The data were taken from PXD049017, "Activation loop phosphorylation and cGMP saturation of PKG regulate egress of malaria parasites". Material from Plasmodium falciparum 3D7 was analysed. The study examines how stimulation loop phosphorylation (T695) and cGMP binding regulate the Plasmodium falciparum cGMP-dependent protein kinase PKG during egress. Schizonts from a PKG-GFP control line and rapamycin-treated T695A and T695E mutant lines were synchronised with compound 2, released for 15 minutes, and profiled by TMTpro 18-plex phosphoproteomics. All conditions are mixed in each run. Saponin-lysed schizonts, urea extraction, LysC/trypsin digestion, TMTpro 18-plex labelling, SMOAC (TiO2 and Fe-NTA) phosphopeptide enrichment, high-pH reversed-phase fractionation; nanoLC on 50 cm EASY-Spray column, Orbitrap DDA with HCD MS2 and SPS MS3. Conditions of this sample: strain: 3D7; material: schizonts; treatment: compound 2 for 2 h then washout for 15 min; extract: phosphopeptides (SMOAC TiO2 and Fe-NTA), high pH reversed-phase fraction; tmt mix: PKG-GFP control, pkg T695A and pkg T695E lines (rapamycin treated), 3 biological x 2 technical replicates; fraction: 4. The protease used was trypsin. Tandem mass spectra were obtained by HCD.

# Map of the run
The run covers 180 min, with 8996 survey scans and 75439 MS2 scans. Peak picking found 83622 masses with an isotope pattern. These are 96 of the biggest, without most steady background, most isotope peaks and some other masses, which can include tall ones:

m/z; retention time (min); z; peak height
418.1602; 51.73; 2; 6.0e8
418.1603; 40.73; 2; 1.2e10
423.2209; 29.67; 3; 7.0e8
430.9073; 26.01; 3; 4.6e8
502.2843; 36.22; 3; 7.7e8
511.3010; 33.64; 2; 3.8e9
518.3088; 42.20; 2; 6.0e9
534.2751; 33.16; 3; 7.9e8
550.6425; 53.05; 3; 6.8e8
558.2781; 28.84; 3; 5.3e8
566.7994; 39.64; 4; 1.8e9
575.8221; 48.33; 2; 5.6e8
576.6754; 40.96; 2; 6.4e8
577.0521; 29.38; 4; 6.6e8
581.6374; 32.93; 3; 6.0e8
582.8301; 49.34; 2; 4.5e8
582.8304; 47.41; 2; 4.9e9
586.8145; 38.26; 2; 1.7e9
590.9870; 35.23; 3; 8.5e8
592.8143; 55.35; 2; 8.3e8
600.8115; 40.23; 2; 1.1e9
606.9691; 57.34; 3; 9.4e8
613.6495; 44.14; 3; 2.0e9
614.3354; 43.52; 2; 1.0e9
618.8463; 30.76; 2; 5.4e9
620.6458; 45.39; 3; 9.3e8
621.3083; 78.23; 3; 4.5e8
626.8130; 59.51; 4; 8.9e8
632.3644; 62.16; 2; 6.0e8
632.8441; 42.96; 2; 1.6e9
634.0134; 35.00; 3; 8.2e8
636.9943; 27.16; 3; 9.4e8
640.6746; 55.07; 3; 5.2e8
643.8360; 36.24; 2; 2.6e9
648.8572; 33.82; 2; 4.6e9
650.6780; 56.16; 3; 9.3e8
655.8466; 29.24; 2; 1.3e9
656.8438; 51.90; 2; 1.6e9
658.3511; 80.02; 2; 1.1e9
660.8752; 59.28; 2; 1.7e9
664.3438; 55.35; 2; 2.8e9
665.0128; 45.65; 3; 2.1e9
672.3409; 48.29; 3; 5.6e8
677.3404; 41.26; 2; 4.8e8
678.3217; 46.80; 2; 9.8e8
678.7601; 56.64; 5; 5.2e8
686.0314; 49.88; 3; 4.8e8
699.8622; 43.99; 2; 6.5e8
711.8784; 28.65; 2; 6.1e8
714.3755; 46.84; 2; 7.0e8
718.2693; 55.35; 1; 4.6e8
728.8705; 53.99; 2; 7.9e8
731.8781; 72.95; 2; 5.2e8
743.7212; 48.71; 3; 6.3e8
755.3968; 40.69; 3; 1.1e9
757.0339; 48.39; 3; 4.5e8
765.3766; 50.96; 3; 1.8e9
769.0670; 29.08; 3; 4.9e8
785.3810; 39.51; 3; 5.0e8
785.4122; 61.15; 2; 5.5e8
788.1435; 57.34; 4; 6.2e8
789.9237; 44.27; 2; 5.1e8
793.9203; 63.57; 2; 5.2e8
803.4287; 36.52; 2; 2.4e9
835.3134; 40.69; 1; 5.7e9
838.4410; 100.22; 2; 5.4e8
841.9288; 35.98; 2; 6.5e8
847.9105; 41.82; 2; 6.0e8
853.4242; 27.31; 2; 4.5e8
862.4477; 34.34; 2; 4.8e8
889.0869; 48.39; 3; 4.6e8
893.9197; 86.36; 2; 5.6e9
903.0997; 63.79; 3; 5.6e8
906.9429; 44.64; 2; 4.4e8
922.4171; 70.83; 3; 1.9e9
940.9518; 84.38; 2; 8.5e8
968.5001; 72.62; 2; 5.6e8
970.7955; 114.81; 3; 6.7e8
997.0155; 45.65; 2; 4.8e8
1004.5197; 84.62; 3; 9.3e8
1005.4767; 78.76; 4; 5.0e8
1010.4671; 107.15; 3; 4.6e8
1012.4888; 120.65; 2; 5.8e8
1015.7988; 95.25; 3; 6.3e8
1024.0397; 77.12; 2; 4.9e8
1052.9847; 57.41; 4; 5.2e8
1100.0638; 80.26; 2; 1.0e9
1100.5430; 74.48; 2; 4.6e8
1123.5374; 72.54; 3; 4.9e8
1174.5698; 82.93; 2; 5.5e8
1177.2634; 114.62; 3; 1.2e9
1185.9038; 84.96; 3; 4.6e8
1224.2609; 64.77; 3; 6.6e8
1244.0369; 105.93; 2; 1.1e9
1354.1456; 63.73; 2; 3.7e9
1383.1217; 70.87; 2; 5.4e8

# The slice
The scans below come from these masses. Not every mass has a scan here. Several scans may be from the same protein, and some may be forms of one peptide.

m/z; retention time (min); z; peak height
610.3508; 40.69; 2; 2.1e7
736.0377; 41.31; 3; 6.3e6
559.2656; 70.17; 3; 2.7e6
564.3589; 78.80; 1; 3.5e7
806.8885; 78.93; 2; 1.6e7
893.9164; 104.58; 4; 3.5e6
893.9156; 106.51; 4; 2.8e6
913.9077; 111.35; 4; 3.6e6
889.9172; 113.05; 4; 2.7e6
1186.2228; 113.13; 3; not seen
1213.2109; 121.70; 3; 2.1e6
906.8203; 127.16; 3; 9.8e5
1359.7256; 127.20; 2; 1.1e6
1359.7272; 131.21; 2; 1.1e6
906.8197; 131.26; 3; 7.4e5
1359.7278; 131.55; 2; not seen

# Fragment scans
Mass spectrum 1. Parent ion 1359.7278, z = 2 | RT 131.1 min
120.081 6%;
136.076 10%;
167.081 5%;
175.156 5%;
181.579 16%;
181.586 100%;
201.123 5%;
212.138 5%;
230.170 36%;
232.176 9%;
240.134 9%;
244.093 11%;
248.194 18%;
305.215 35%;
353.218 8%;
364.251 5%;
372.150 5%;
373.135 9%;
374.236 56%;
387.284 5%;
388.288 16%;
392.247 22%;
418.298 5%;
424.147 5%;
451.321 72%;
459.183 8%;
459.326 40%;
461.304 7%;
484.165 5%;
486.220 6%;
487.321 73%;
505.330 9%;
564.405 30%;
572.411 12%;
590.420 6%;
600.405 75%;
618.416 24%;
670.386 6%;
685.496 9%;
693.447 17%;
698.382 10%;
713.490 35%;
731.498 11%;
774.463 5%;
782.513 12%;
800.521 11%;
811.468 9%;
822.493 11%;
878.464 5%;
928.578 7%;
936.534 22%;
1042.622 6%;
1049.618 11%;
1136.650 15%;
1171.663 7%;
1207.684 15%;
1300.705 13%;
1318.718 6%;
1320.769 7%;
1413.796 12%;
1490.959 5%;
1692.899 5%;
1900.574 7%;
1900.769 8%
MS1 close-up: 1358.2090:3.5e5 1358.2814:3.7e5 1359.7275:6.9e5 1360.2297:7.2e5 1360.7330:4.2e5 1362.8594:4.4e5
Putative peptide: (tmtpro)-S(ph)ILISQNEEIASLNEELK(tmtpro)
Confidence: almost certain
Protein: Uncharacterized protein (PF3D7_1227700, Q8I5E1)
Ions assigned: 201.12 (int. IS) | 244.09 (int. NE) | 305.22 (tag ion) | 372.15 (int. QNE) | 373.14 (int. NEE) | 451.32 (y1+) | 459.18 (int. SQNE) | 486.22 (int. NEEI) | 487.32 (b2-H3PO4+) | 564.41 (y2+) | 600.41 (b3-H3PO4+) | 670.39 (a3+) | 693.45 (y3+) | 698.38 (b3+) | 713.49 (b4-H3PO4+) | 800.52 (b5-H3PO4+) | 811.47 (b4+) | 822.49 (y4+) | 928.58 (b6-H3PO4+) | 936.53 (y5+) | 1042.62 (b7-H3PO4+) | 1049.62 (y6+) | 1136.65 (y7+) | 1171.66 (b8-H3PO4+) | 1207.68 (y8+) | 1300.71 (b9-H3PO4+) | 1320.77 (y9+) | 1413.80 (b10-H3PO4+) | 1692.90 (y12+)

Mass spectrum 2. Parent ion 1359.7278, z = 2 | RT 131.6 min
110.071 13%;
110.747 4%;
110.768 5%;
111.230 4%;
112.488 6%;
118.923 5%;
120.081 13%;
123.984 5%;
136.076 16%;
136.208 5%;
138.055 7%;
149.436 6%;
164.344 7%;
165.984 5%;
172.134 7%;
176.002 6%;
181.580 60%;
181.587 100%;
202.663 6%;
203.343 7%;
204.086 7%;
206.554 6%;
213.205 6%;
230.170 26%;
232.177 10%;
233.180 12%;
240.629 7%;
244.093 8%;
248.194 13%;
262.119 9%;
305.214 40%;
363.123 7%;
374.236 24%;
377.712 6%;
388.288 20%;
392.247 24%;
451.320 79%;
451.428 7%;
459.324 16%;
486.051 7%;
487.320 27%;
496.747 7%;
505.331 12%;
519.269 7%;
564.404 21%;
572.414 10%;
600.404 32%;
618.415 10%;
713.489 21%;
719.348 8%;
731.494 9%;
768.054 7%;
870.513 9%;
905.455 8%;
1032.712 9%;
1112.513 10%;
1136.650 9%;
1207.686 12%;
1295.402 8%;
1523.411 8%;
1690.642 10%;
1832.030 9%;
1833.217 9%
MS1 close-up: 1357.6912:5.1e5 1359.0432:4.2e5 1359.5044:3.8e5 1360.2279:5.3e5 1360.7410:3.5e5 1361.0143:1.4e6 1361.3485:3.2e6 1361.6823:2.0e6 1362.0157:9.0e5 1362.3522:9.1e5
Putative peptide: (tmtpro)-SILIS(ph)QNEEIASLNEELK(tmtpro)
Confidence: about even
Other candidates: (tmtpro)-S(ph)ILISQNEEIASLNEELK(tmtpro) [about even]
The fragments leave the site open.
Protein: Uncharacterized protein (PF3D7_1227700, Q8I5E1)
Ions assigned (top candidate): 305.21 (tag ion) | 392.25 (b1+) | 451.32 (y1+) | 487.32 (b2-H2O+) | 505.33 (b2+) | 564.40 (y2+) | 600.40 (b3-H2O+) | 618.42 (b3+) | 713.49 (b4-H2O+) | 731.49 (b4+) | 1136.65 (y7+) | 1207.69 (y8+)

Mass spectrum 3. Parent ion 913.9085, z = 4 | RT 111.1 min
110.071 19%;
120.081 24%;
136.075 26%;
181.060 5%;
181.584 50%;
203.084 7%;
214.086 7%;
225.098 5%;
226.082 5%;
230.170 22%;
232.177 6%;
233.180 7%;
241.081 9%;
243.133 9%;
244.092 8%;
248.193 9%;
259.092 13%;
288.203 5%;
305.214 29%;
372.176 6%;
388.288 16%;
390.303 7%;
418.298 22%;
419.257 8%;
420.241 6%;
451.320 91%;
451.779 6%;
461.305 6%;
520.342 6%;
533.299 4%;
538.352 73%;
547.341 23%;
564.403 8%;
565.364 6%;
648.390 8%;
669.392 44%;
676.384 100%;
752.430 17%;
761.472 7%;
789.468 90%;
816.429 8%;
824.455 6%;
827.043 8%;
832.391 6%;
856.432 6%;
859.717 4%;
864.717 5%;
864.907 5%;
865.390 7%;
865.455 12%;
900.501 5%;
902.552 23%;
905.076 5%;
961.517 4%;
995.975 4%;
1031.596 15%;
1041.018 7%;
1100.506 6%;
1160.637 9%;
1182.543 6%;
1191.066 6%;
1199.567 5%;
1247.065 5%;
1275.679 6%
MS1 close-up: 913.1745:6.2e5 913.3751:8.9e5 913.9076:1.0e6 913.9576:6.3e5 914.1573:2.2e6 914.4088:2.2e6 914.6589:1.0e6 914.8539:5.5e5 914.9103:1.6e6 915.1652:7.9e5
Putative peptide: (tmtpro)-LEEIIEENES(ph)HT(ph)ERTEGDNFM(ox)MSK(tmtpro)
Confidence: less likely
Other candidates: (tmtpro)-LEEIIEENES(ph)HTERT(ph)EGDNFM(ox)MSK(tmtpro) [less likely]; (tmtpro)-LEEIIEENESHT(ph)ERT(ph)EGDNFM(ox)MSK(tmtpro) [less likely]
The fragments leave the site open.
Protein: Uncharacterized protein (PF3D7_1227700, Q8I5E1)
Ions assigned (top candidate): 110.07 (imm H) | 120.08 (imm F) | 226.08 (int. EN-H2O) | 241.08 (int. EE-H2O) | 243.13 (int. EI) | 244.09 (int. EN) | 259.09 (int. EE) | 305.21 (tag ion) | 372.18 (int. EEI) | 390.30 (a1+) | 418.30 (b1+) | 451.32 (y1+) | 520.34 (y2-H2O+) | 538.35 (y2+) | 547.34 (b2+) | 648.39 (a3+) | 669.39 (y3+) | 676.38 (b3+) | 752.43 (y4-CH4SO+) | 761.47 (a4+) | 789.47 (b4+) | 816.43 (y4+) | 902.55 (b5+) | 1031.60 (b6+) | 1160.64 (b7+)

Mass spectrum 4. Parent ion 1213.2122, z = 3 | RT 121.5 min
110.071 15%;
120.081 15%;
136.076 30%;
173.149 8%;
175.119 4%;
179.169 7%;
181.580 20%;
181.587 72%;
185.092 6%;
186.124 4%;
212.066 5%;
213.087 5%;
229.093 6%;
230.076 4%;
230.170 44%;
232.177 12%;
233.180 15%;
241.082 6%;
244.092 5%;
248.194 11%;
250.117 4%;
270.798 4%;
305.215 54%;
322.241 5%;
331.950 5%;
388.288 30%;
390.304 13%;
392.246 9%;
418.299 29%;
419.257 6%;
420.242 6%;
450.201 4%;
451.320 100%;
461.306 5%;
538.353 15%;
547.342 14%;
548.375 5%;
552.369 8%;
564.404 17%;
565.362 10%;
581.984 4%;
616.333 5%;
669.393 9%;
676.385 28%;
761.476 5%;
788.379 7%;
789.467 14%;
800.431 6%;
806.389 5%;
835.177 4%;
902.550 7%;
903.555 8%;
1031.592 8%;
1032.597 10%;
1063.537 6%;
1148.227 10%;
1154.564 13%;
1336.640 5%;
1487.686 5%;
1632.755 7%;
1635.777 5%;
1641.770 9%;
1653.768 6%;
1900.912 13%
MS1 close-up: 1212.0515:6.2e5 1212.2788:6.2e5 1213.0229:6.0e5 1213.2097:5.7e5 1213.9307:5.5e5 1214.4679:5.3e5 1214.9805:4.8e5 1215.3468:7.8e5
Putative peptide: (tmtpro)-LEEIIEENES(ph)HTERT(ph)EGDNFMMSK(tmtpro) selected as M+1
Confidence: about even
Other candidates: (tmtpro)-LEEIIEENES(ph)HT(ph)ERTEGDNFMMSK(tmtpro) selected as M+1 [less likely]; (tmtpro)-LEEIIEENESHT(ph)ERT(ph)EGDNFMMSK(tmtpro) selected as M+1 [less likely]
The fragments leave the site open.
Protein: Uncharacterized protein (PF3D7_1227700, Q8I5E1)
Ions assigned (top candidate): 110.07 (imm H) | 120.08 (imm F) | 305.22 (tag ion) | 390.30 (a1+) | 418.30 (b1+) | 451.32 (y1+) | 538.35 (y2+) | 547.34 (b2+) | 669.39 (y3+) | 676.39 (b3+) | 761.48 (a4+) | 789.47 (b4+) | 800.43 (y4+) | 902.55 (b5+) | 903.56 (b5+ isotope) | 1031.59 (b6+) | 1032.60 (b6+ isotope)

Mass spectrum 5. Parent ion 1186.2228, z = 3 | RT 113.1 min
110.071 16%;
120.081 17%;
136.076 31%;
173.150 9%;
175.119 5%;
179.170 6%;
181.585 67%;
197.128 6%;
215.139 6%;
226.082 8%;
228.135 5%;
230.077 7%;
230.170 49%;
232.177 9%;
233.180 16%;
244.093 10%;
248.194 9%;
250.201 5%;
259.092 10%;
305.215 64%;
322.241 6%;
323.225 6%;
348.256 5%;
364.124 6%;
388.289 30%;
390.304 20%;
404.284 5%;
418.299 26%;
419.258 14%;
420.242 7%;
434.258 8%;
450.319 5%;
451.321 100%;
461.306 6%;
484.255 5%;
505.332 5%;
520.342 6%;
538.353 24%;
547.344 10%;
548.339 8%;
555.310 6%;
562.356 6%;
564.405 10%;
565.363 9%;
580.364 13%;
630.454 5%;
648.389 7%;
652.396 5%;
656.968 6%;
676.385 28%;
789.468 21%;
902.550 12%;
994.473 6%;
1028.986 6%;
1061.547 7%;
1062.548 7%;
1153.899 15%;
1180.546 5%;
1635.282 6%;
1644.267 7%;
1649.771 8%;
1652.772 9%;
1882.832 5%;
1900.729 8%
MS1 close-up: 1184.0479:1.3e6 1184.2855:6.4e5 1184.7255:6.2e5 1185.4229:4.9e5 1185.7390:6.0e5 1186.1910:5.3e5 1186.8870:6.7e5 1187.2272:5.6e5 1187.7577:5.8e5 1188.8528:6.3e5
Putative peptide: (tmtpro)-LEEIIEENES(ph)HTERTEGDNFMMSK(tmtpro)
Confidence: about even
Other candidates: (tmtpro)-LEEIIEENESHT(ph)ERTEGDNFMMSK(tmtpro) [less likely]; (tmtpro)-LEEIIEENESHTERT(ph)EGDNFMMSK(tmtpro) [less likely]
The fragments leave the site open.
Protein: Uncharacterized protein (PF3D7_1227700, Q8I5E1)
Ions assigned (top candidate): 110.07 (imm H) | 120.08 (imm F) | 305.22 (tag ion) | 390.30 (a1+) | 418.30 (b1+) | 451.32 (y1+) | 520.34 (y2-H2O+) | 538.35 (y2+) | 547.34 (b2+) | 648.39 (a3+) | 676.39 (b3+) | 789.47 (b4+) | 902.55 (b5+) | 1061.55 (y6+) | 1062.55 (y6+ isotope) | 1180.55 (prec-NH3+++)

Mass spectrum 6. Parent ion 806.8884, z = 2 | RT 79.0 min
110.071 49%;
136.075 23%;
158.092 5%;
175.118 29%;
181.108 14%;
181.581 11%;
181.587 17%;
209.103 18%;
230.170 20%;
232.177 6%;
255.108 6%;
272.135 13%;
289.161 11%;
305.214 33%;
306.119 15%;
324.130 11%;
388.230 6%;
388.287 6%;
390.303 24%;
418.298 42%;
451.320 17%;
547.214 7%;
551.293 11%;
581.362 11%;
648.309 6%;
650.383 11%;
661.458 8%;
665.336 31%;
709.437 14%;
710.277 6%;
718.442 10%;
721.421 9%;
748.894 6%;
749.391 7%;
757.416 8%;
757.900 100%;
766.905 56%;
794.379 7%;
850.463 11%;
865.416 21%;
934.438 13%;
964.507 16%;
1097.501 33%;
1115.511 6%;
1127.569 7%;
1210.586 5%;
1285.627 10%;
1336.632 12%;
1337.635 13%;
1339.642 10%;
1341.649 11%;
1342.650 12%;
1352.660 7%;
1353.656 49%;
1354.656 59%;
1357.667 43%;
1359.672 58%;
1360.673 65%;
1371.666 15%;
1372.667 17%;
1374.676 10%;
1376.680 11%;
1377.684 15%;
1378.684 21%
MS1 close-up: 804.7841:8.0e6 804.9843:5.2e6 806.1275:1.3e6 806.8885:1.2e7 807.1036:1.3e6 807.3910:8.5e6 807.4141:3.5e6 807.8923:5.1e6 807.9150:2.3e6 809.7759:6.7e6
Putative peptide: (tmtpro)-IYS(ph)AENYVNR
Confidence: almost certain
Protein: Uncharacterized protein (PF3D7_1227700, Q8I5E1)
Ions assigned: 136.08 (imm Y) | 158.09 (y1-NH3+) | 175.12 (y1+) | 272.14 (y2-NH3+) | 289.16 (y2+) | 305.21 (tag ion) | 388.23 (y3+) | 390.30 (a1+) | 418.30 (b1+) | 551.29 (y4+) | 581.36 (b2+) | 648.31 (y5-NH3+) | 650.38 (b3-H3PO4+) | 665.34 (y5+) | 721.42 (b4-H3PO4+) | 757.90 (prec-H3PO4++) | 794.38 (y6+) | 850.46 (b5-H3PO4+) | 865.42 (y7+) | 934.44 (y8-H3PO4+) | 964.51 (b6-H3PO4+) | 1097.50 (y9-H3PO4+) | 1127.57 (b7-H3PO4+)

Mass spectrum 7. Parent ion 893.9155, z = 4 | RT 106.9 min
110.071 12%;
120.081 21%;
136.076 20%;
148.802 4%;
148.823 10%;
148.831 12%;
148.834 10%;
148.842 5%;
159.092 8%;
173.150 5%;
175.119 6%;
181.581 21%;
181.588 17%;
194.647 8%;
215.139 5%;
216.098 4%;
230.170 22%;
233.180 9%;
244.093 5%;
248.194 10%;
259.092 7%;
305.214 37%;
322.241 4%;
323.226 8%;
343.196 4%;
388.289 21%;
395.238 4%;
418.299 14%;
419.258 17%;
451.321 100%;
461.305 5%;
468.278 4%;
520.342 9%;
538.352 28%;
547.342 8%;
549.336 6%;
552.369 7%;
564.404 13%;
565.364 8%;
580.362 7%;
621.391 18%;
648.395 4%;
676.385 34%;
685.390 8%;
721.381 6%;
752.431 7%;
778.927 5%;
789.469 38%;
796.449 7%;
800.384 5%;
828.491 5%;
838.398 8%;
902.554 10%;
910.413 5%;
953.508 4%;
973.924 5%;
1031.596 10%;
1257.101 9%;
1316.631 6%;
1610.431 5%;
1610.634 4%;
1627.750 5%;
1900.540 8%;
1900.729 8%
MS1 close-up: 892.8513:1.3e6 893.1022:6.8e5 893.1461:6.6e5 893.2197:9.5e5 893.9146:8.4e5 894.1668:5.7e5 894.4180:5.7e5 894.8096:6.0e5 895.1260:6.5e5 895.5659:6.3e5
Putative peptide: (tmtpro)-LEEIIEENES(ph)HTERTEGDNFMM(ox)SK(tmtpro)
Confidence: about even
Other candidates: (tmtpro)-LEEIIEENESHT(ph)ERTEGDNFMM(ox)SK(tmtpro) [less likely]; (tmtpro)-LEEIIEENESHTERT(ph)EGDNFMM(ox)SK(tmtpro) [less likely]
The fragments leave the site open.
Protein: Uncharacterized protein (PF3D7_1227700, Q8I5E1)
Ions assigned (top candidate): 110.07 (imm H) | 120.08 (imm F) | 216.10 (int. EN-CO) | 244.09 (int. EN) | 259.09 (int. EE) | 305.21 (tag ion) | 343.20 (y3++) | 418.30 (b1+) | 451.32 (y1+) | 520.34 (y2-H2O+) | 538.35 (y2+) | 547.34 (b2+) | 621.39 (y3-CH4SO+) | 648.40 (a3+) | 676.39 (b3+) | 685.39 (y3+) | 752.43 (y4-CH4SO+) | 789.47 (b4+) | 902.55 (b5+) | 1031.60 (b6+)

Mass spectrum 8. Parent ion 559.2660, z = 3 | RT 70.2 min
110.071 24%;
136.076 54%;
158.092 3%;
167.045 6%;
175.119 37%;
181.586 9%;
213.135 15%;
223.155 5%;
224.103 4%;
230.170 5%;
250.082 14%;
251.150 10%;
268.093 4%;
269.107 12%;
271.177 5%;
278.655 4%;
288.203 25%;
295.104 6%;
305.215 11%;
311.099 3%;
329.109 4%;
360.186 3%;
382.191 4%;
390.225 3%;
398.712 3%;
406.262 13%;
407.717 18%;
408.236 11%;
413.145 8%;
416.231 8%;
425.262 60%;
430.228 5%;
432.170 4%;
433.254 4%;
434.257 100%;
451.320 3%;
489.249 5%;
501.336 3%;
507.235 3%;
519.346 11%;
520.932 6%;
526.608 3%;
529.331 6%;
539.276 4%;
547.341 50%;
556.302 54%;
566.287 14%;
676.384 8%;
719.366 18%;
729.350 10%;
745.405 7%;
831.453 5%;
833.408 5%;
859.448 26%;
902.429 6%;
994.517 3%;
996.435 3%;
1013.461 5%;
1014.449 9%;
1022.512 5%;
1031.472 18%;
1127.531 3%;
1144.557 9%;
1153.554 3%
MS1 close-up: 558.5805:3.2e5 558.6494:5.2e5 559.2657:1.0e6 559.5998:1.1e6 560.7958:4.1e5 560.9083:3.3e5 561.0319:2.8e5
Putative peptide: (tmtpro)-EIES(ph)NYMHLR
Confidence: almost certain
Protein: Uncharacterized protein (PF3D7_1227700, Q8I5E1)
Ions assigned: 110.07 (imm H) | 136.08 (imm Y) | 158.09 (y1-NH3+) | 175.12 (y1+) | 213.14 (y3++) | 223.16 (int. HL-CO) | 251.15 (int. HL) | 269.11 (int. MH) | 271.18 (y2-NH3+) | 278.66 (y4++) | 288.20 (y2+) | 305.22 (tag ion) | 360.19 (y5++) | 382.19 (int. MHL) | 406.26 (a1+) | 408.24 (y3-NH3+) | 425.26 (y3+) | 432.17 (int. YMH) | 434.26 (b1+) | 519.35 (a2+) | 526.61 (prec-H3PO4+++) | 529.33 (b2-H2O+) | 539.28 (y4-NH3+) | 547.34 (b2+) | 556.30 (y4+) | 676.38 (b3+) | 719.37 (y5+) | 745.41 (b4-H3PO4+) | 833.41 (y6+) | 859.45 (b5-H3PO4+) | 902.43 (y7-H3PO4+) | 1022.51 (b6-H3PO4+) | 1031.47 (y8-H3PO4+) | 1144.56 (y9-H3PO4+) | 1153.55 (b7-H3PO4+)

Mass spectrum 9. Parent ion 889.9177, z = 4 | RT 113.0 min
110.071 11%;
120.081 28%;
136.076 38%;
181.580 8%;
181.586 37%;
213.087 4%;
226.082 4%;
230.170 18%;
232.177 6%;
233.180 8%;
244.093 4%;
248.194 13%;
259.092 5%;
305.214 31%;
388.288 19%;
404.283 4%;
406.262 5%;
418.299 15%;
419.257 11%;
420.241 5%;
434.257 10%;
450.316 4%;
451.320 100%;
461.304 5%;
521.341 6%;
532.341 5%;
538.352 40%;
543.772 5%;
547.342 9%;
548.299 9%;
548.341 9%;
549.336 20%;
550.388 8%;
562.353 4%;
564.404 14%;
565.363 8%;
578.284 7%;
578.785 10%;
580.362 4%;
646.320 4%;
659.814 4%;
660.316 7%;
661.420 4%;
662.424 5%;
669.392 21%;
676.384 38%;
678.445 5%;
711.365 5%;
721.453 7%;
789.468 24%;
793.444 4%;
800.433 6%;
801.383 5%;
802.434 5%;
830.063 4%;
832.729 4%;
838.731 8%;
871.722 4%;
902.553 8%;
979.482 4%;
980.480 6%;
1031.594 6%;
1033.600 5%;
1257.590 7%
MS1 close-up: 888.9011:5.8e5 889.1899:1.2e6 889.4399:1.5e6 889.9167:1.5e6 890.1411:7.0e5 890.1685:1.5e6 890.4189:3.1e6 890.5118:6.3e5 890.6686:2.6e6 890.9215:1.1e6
Putative peptide: (tmtpro)-LEEIIEENES(ph)HTERTEGDNFMMSK(tmtpro)
Confidence: about even
Other candidates: (tmtpro)-LEEIIEENESHTERT(ph)EGDNFMMSK(tmtpro) [less likely]; (tmtpro)-LEEIIEENESHT(ph)ERTEGDNFMMSK(tmtpro) [less likely]
The fragments leave the site open.
Protein: Uncharacterized protein (PF3D7_1227700, Q8I5E1)
Ions assigned (top candidate): 110.07 (imm H) | 120.08 (imm F) | 226.08 (int. EN-H2O) | 244.09 (int. EN) | 259.09 (int. EE) | 305.21 (tag ion) | 418.30 (b1+) | 451.32 (y1+) | 538.35 (y2+) | 547.34 (b2+) | 669.39 (y3+) | 676.38 (b3+) | 789.47 (b4+) | 800.43 (y4+) | 902.55 (b5+) | 1031.59 (b6+)

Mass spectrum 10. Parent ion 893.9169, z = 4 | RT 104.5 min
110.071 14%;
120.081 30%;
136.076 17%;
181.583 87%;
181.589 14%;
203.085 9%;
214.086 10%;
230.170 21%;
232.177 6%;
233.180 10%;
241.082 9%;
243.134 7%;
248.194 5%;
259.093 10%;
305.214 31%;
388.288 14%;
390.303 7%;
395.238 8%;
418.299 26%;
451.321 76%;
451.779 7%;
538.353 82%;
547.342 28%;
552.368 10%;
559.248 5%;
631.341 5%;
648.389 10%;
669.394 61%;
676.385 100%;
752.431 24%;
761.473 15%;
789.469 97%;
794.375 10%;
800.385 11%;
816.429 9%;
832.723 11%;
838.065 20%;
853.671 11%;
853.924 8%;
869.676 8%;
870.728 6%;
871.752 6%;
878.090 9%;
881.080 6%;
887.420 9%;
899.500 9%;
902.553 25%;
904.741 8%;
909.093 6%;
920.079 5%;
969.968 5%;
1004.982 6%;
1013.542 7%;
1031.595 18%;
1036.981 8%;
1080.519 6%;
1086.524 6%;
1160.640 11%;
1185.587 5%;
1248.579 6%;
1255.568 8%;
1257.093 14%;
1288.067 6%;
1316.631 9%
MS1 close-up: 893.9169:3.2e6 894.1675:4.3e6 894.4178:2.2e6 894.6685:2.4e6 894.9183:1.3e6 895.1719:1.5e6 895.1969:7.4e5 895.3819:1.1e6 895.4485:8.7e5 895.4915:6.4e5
Putative peptide: (tmtpro)-LEEIIEENES(ph)HTERTEGDNFM(ox)MSK(tmtpro)
Confidence: about even
Other candidates: (tmtpro)-LEEIIEENESHT(ph)ERTEGDNFM(ox)MSK(tmtpro) [less likely]; (tmtpro)-LEEIIEENESHTERT(ph)EGDNFM(ox)MSK(tmtpro) [less likely]
The fragments leave the site open.
Protein: Uncharacterized protein (PF3D7_1227700, Q8I5E1)
Ions assigned (top candidate): 110.07 (imm H) | 120.08 (imm F) | 241.08 (int. EE-H2O) | 243.13 (int. EI) | 259.09 (int. EE) | 305.21 (tag ion) | 390.30 (a1+) | 418.30 (b1+) | 451.32 (y1+) | 538.35 (y2+) | 547.34 (b2+) | 648.39 (a3+) | 669.39 (y3+) | 676.39 (b3+) | 752.43 (y4-CH4SO+) | 761.47 (a4+) | 789.47 (b4+) | 794.38 (b17+++) | 816.43 (y4+) | 870.73 (b19+++) | 899.50 (y5-CH4SO+) | 902.55 (b5+) | 1013.54 (y6-CH4SO+) | 1031.60 (b6+) | 1160.64 (b7+) | 1185.59 (y8-CH4SO+)

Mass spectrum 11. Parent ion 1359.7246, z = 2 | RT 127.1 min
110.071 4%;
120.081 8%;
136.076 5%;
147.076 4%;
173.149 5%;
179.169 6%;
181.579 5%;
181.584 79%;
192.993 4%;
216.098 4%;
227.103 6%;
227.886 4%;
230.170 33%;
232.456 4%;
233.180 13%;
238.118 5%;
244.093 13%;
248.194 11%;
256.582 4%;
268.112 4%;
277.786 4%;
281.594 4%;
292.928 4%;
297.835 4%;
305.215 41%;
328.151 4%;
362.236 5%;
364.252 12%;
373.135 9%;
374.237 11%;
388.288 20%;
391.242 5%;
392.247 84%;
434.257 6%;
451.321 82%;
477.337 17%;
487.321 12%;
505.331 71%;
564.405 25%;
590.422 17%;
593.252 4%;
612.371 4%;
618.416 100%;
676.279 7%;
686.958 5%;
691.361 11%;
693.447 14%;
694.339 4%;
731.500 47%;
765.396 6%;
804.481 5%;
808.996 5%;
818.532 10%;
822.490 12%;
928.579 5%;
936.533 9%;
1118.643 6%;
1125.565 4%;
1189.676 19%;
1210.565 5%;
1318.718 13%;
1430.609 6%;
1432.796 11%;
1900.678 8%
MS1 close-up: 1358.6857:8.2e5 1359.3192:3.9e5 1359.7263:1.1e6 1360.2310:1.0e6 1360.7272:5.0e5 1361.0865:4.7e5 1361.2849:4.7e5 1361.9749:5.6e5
Same precursor as scan 1, but 4 min earlier. A modification may sit on another residue here, which would move the fragments between the two sites. Shared peaks include scan 1's y1+, y2+, y3+, y4+ and y5+.
Putative peptide: (tmtpro)-SILISQNEEIAS(ph)LNEELK(tmtpro)
Confidence: almost certain
Protein: Uncharacterized protein (PF3D7_1227700, Q8I5E1)
Ions assigned: 216.10 (int. SQ) | 244.09 (int. NE) | 305.22 (tag ion) | 364.25 (a1+) | 373.14 (int. NEE) | 392.25 (b1+) | 451.32 (y1+) | 477.34 (a2+) | 487.32 (b2-H2O+) | 505.33 (b2+) | 564.41 (y2+) | 590.42 (a3+) | 618.42 (b3+) | 693.45 (y3+) | 731.50 (b4+) | 765.40 (y10++) | 804.48 (y4-H2O+) | 818.53 (b5+) | 822.49 (y4+) | 928.58 (b6-H2O+) | 936.53 (y5+) | 1118.64 (y7-H3PO4+) | 1189.68 (b8+) | 1318.72 (b9+)

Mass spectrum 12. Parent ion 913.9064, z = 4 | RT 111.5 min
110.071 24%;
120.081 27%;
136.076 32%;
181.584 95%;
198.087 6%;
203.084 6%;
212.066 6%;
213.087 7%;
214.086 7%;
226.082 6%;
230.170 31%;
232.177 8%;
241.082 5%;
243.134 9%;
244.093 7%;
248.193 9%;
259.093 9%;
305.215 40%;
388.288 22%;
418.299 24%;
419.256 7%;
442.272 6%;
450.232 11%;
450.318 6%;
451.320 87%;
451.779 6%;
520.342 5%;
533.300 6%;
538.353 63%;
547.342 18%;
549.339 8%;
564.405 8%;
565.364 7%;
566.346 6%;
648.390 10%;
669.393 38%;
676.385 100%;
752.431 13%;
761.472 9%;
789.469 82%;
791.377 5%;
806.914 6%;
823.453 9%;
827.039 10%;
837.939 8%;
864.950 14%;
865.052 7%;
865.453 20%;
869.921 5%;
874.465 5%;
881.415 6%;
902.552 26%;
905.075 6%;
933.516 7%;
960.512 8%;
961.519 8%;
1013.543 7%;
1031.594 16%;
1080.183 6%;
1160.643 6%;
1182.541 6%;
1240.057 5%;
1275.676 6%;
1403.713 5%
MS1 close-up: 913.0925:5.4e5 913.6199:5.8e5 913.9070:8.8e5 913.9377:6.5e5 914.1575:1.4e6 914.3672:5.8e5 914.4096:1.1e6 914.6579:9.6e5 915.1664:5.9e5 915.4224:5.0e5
Putative peptide: (tmtpro)-LEEIIEENES(ph)HT(ph)ERTEGDNFM(ox)MSK(tmtpro)
Confidence: less likely
Other candidates: (tmtpro)-LEEIIEENES(ph)HTERT(ph)EGDNFM(ox)MSK(tmtpro) [less likely]; (tmtpro)-LEEIIEENESHT(ph)ERT(ph)EGDNFM(ox)MSK(tmtpro) [less likely]
The fragments leave the site open.
Protein: Uncharacterized protein (PF3D7_1227700, Q8I5E1)
Ions assigned (top candidate): 110.07 (imm H) | 120.08 (imm F) | 226.08 (int. EN-H2O) | 241.08 (int. EE-H2O) | 243.13 (int. EI) | 244.09 (int. EN) | 259.09 (int. EE) | 305.22 (tag ion) | 418.30 (b1+) | 451.32 (y1+) | 520.34 (y2-H2O+) | 538.35 (y2+) | 547.34 (b2+) | 648.39 (a3+) | 669.39 (y3+) | 676.39 (b3+) | 752.43 (y4-CH4SO+) | 761.47 (a4+) | 789.47 (b4+) | 902.55 (b5+) | 1013.54 (y6-CH4SO+) | 1031.59 (b6+) | 1160.64 (b7+) | 1403.71 (b9+)

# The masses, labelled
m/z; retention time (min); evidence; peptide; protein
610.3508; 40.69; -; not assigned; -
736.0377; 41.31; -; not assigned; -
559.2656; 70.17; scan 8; (tmtpro)-EIES(ph)NYMHLR; Uncharacterized protein (Q8I5E1)
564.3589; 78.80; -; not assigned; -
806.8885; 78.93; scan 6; (tmtpro)-IYS(ph)AENYVNR; Uncharacterized protein (Q8I5E1)
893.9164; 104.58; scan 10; (tmtpro)-LEEIIEENES(ph)HTERTEGDNFM(ox)MSK(tmtpro) (site uncertain); Uncharacterized protein (Q8I5E1)
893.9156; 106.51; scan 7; (tmtpro)-LEEIIEENES(ph)HTERTEGDNFMM(ox)SK(tmtpro) (site uncertain); Uncharacterized protein (Q8I5E1)
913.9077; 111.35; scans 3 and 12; (tmtpro)-LEEIIEENES(ph)HT(ph)ERTEGDNFM(ox)MSK(tmtpro) (site uncertain); Uncharacterized protein (Q8I5E1)
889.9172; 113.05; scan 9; (tmtpro)-LEEIIEENES(ph)HTERTEGDNFMMSK(tmtpro) (site uncertain); Uncharacterized protein (Q8I5E1)
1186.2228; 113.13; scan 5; (tmtpro)-LEEIIEENES(ph)HTERTEGDNFMMSK(tmtpro) (site uncertain); Uncharacterized protein (Q8I5E1)
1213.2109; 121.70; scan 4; (tmtpro)-LEEIIEENES(ph)HTERT(ph)EGDNFMMSK(tmtpro) selected as M+1 (site uncertain); Uncharacterized protein (Q8I5E1)
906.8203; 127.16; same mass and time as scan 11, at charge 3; (tmtpro)-SILISQNEEIAS(ph)LNEELK(tmtpro); Uncharacterized protein (Q8I5E1)
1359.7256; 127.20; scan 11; (tmtpro)-SILISQNEEIAS(ph)LNEELK(tmtpro); Uncharacterized protein (Q8I5E1)
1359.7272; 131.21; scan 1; (tmtpro)-S(ph)ILISQNEEIASLNEELK(tmtpro); Uncharacterized protein (Q8I5E1)
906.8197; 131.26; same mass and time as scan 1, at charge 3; (tmtpro)-S(ph)ILISQNEEIASLNEELK(tmtpro); Uncharacterized protein (Q8I5E1)
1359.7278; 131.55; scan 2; (tmtpro)-SILIS(ph)QNEEIASLNEELK(tmtpro) (site uncertain); Uncharacterized protein (Q8I5E1)

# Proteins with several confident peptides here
- Scans 1, 2, 3, 4, 5, 6, 7, 8, 9, 10, 11 and 12: 4 peptides of Uncharacterized protein (PF3D7_1227700, Q8I5E1). These scans cover residues 201-224, 227-244, 270-279 and 296-305 of its 771 residues.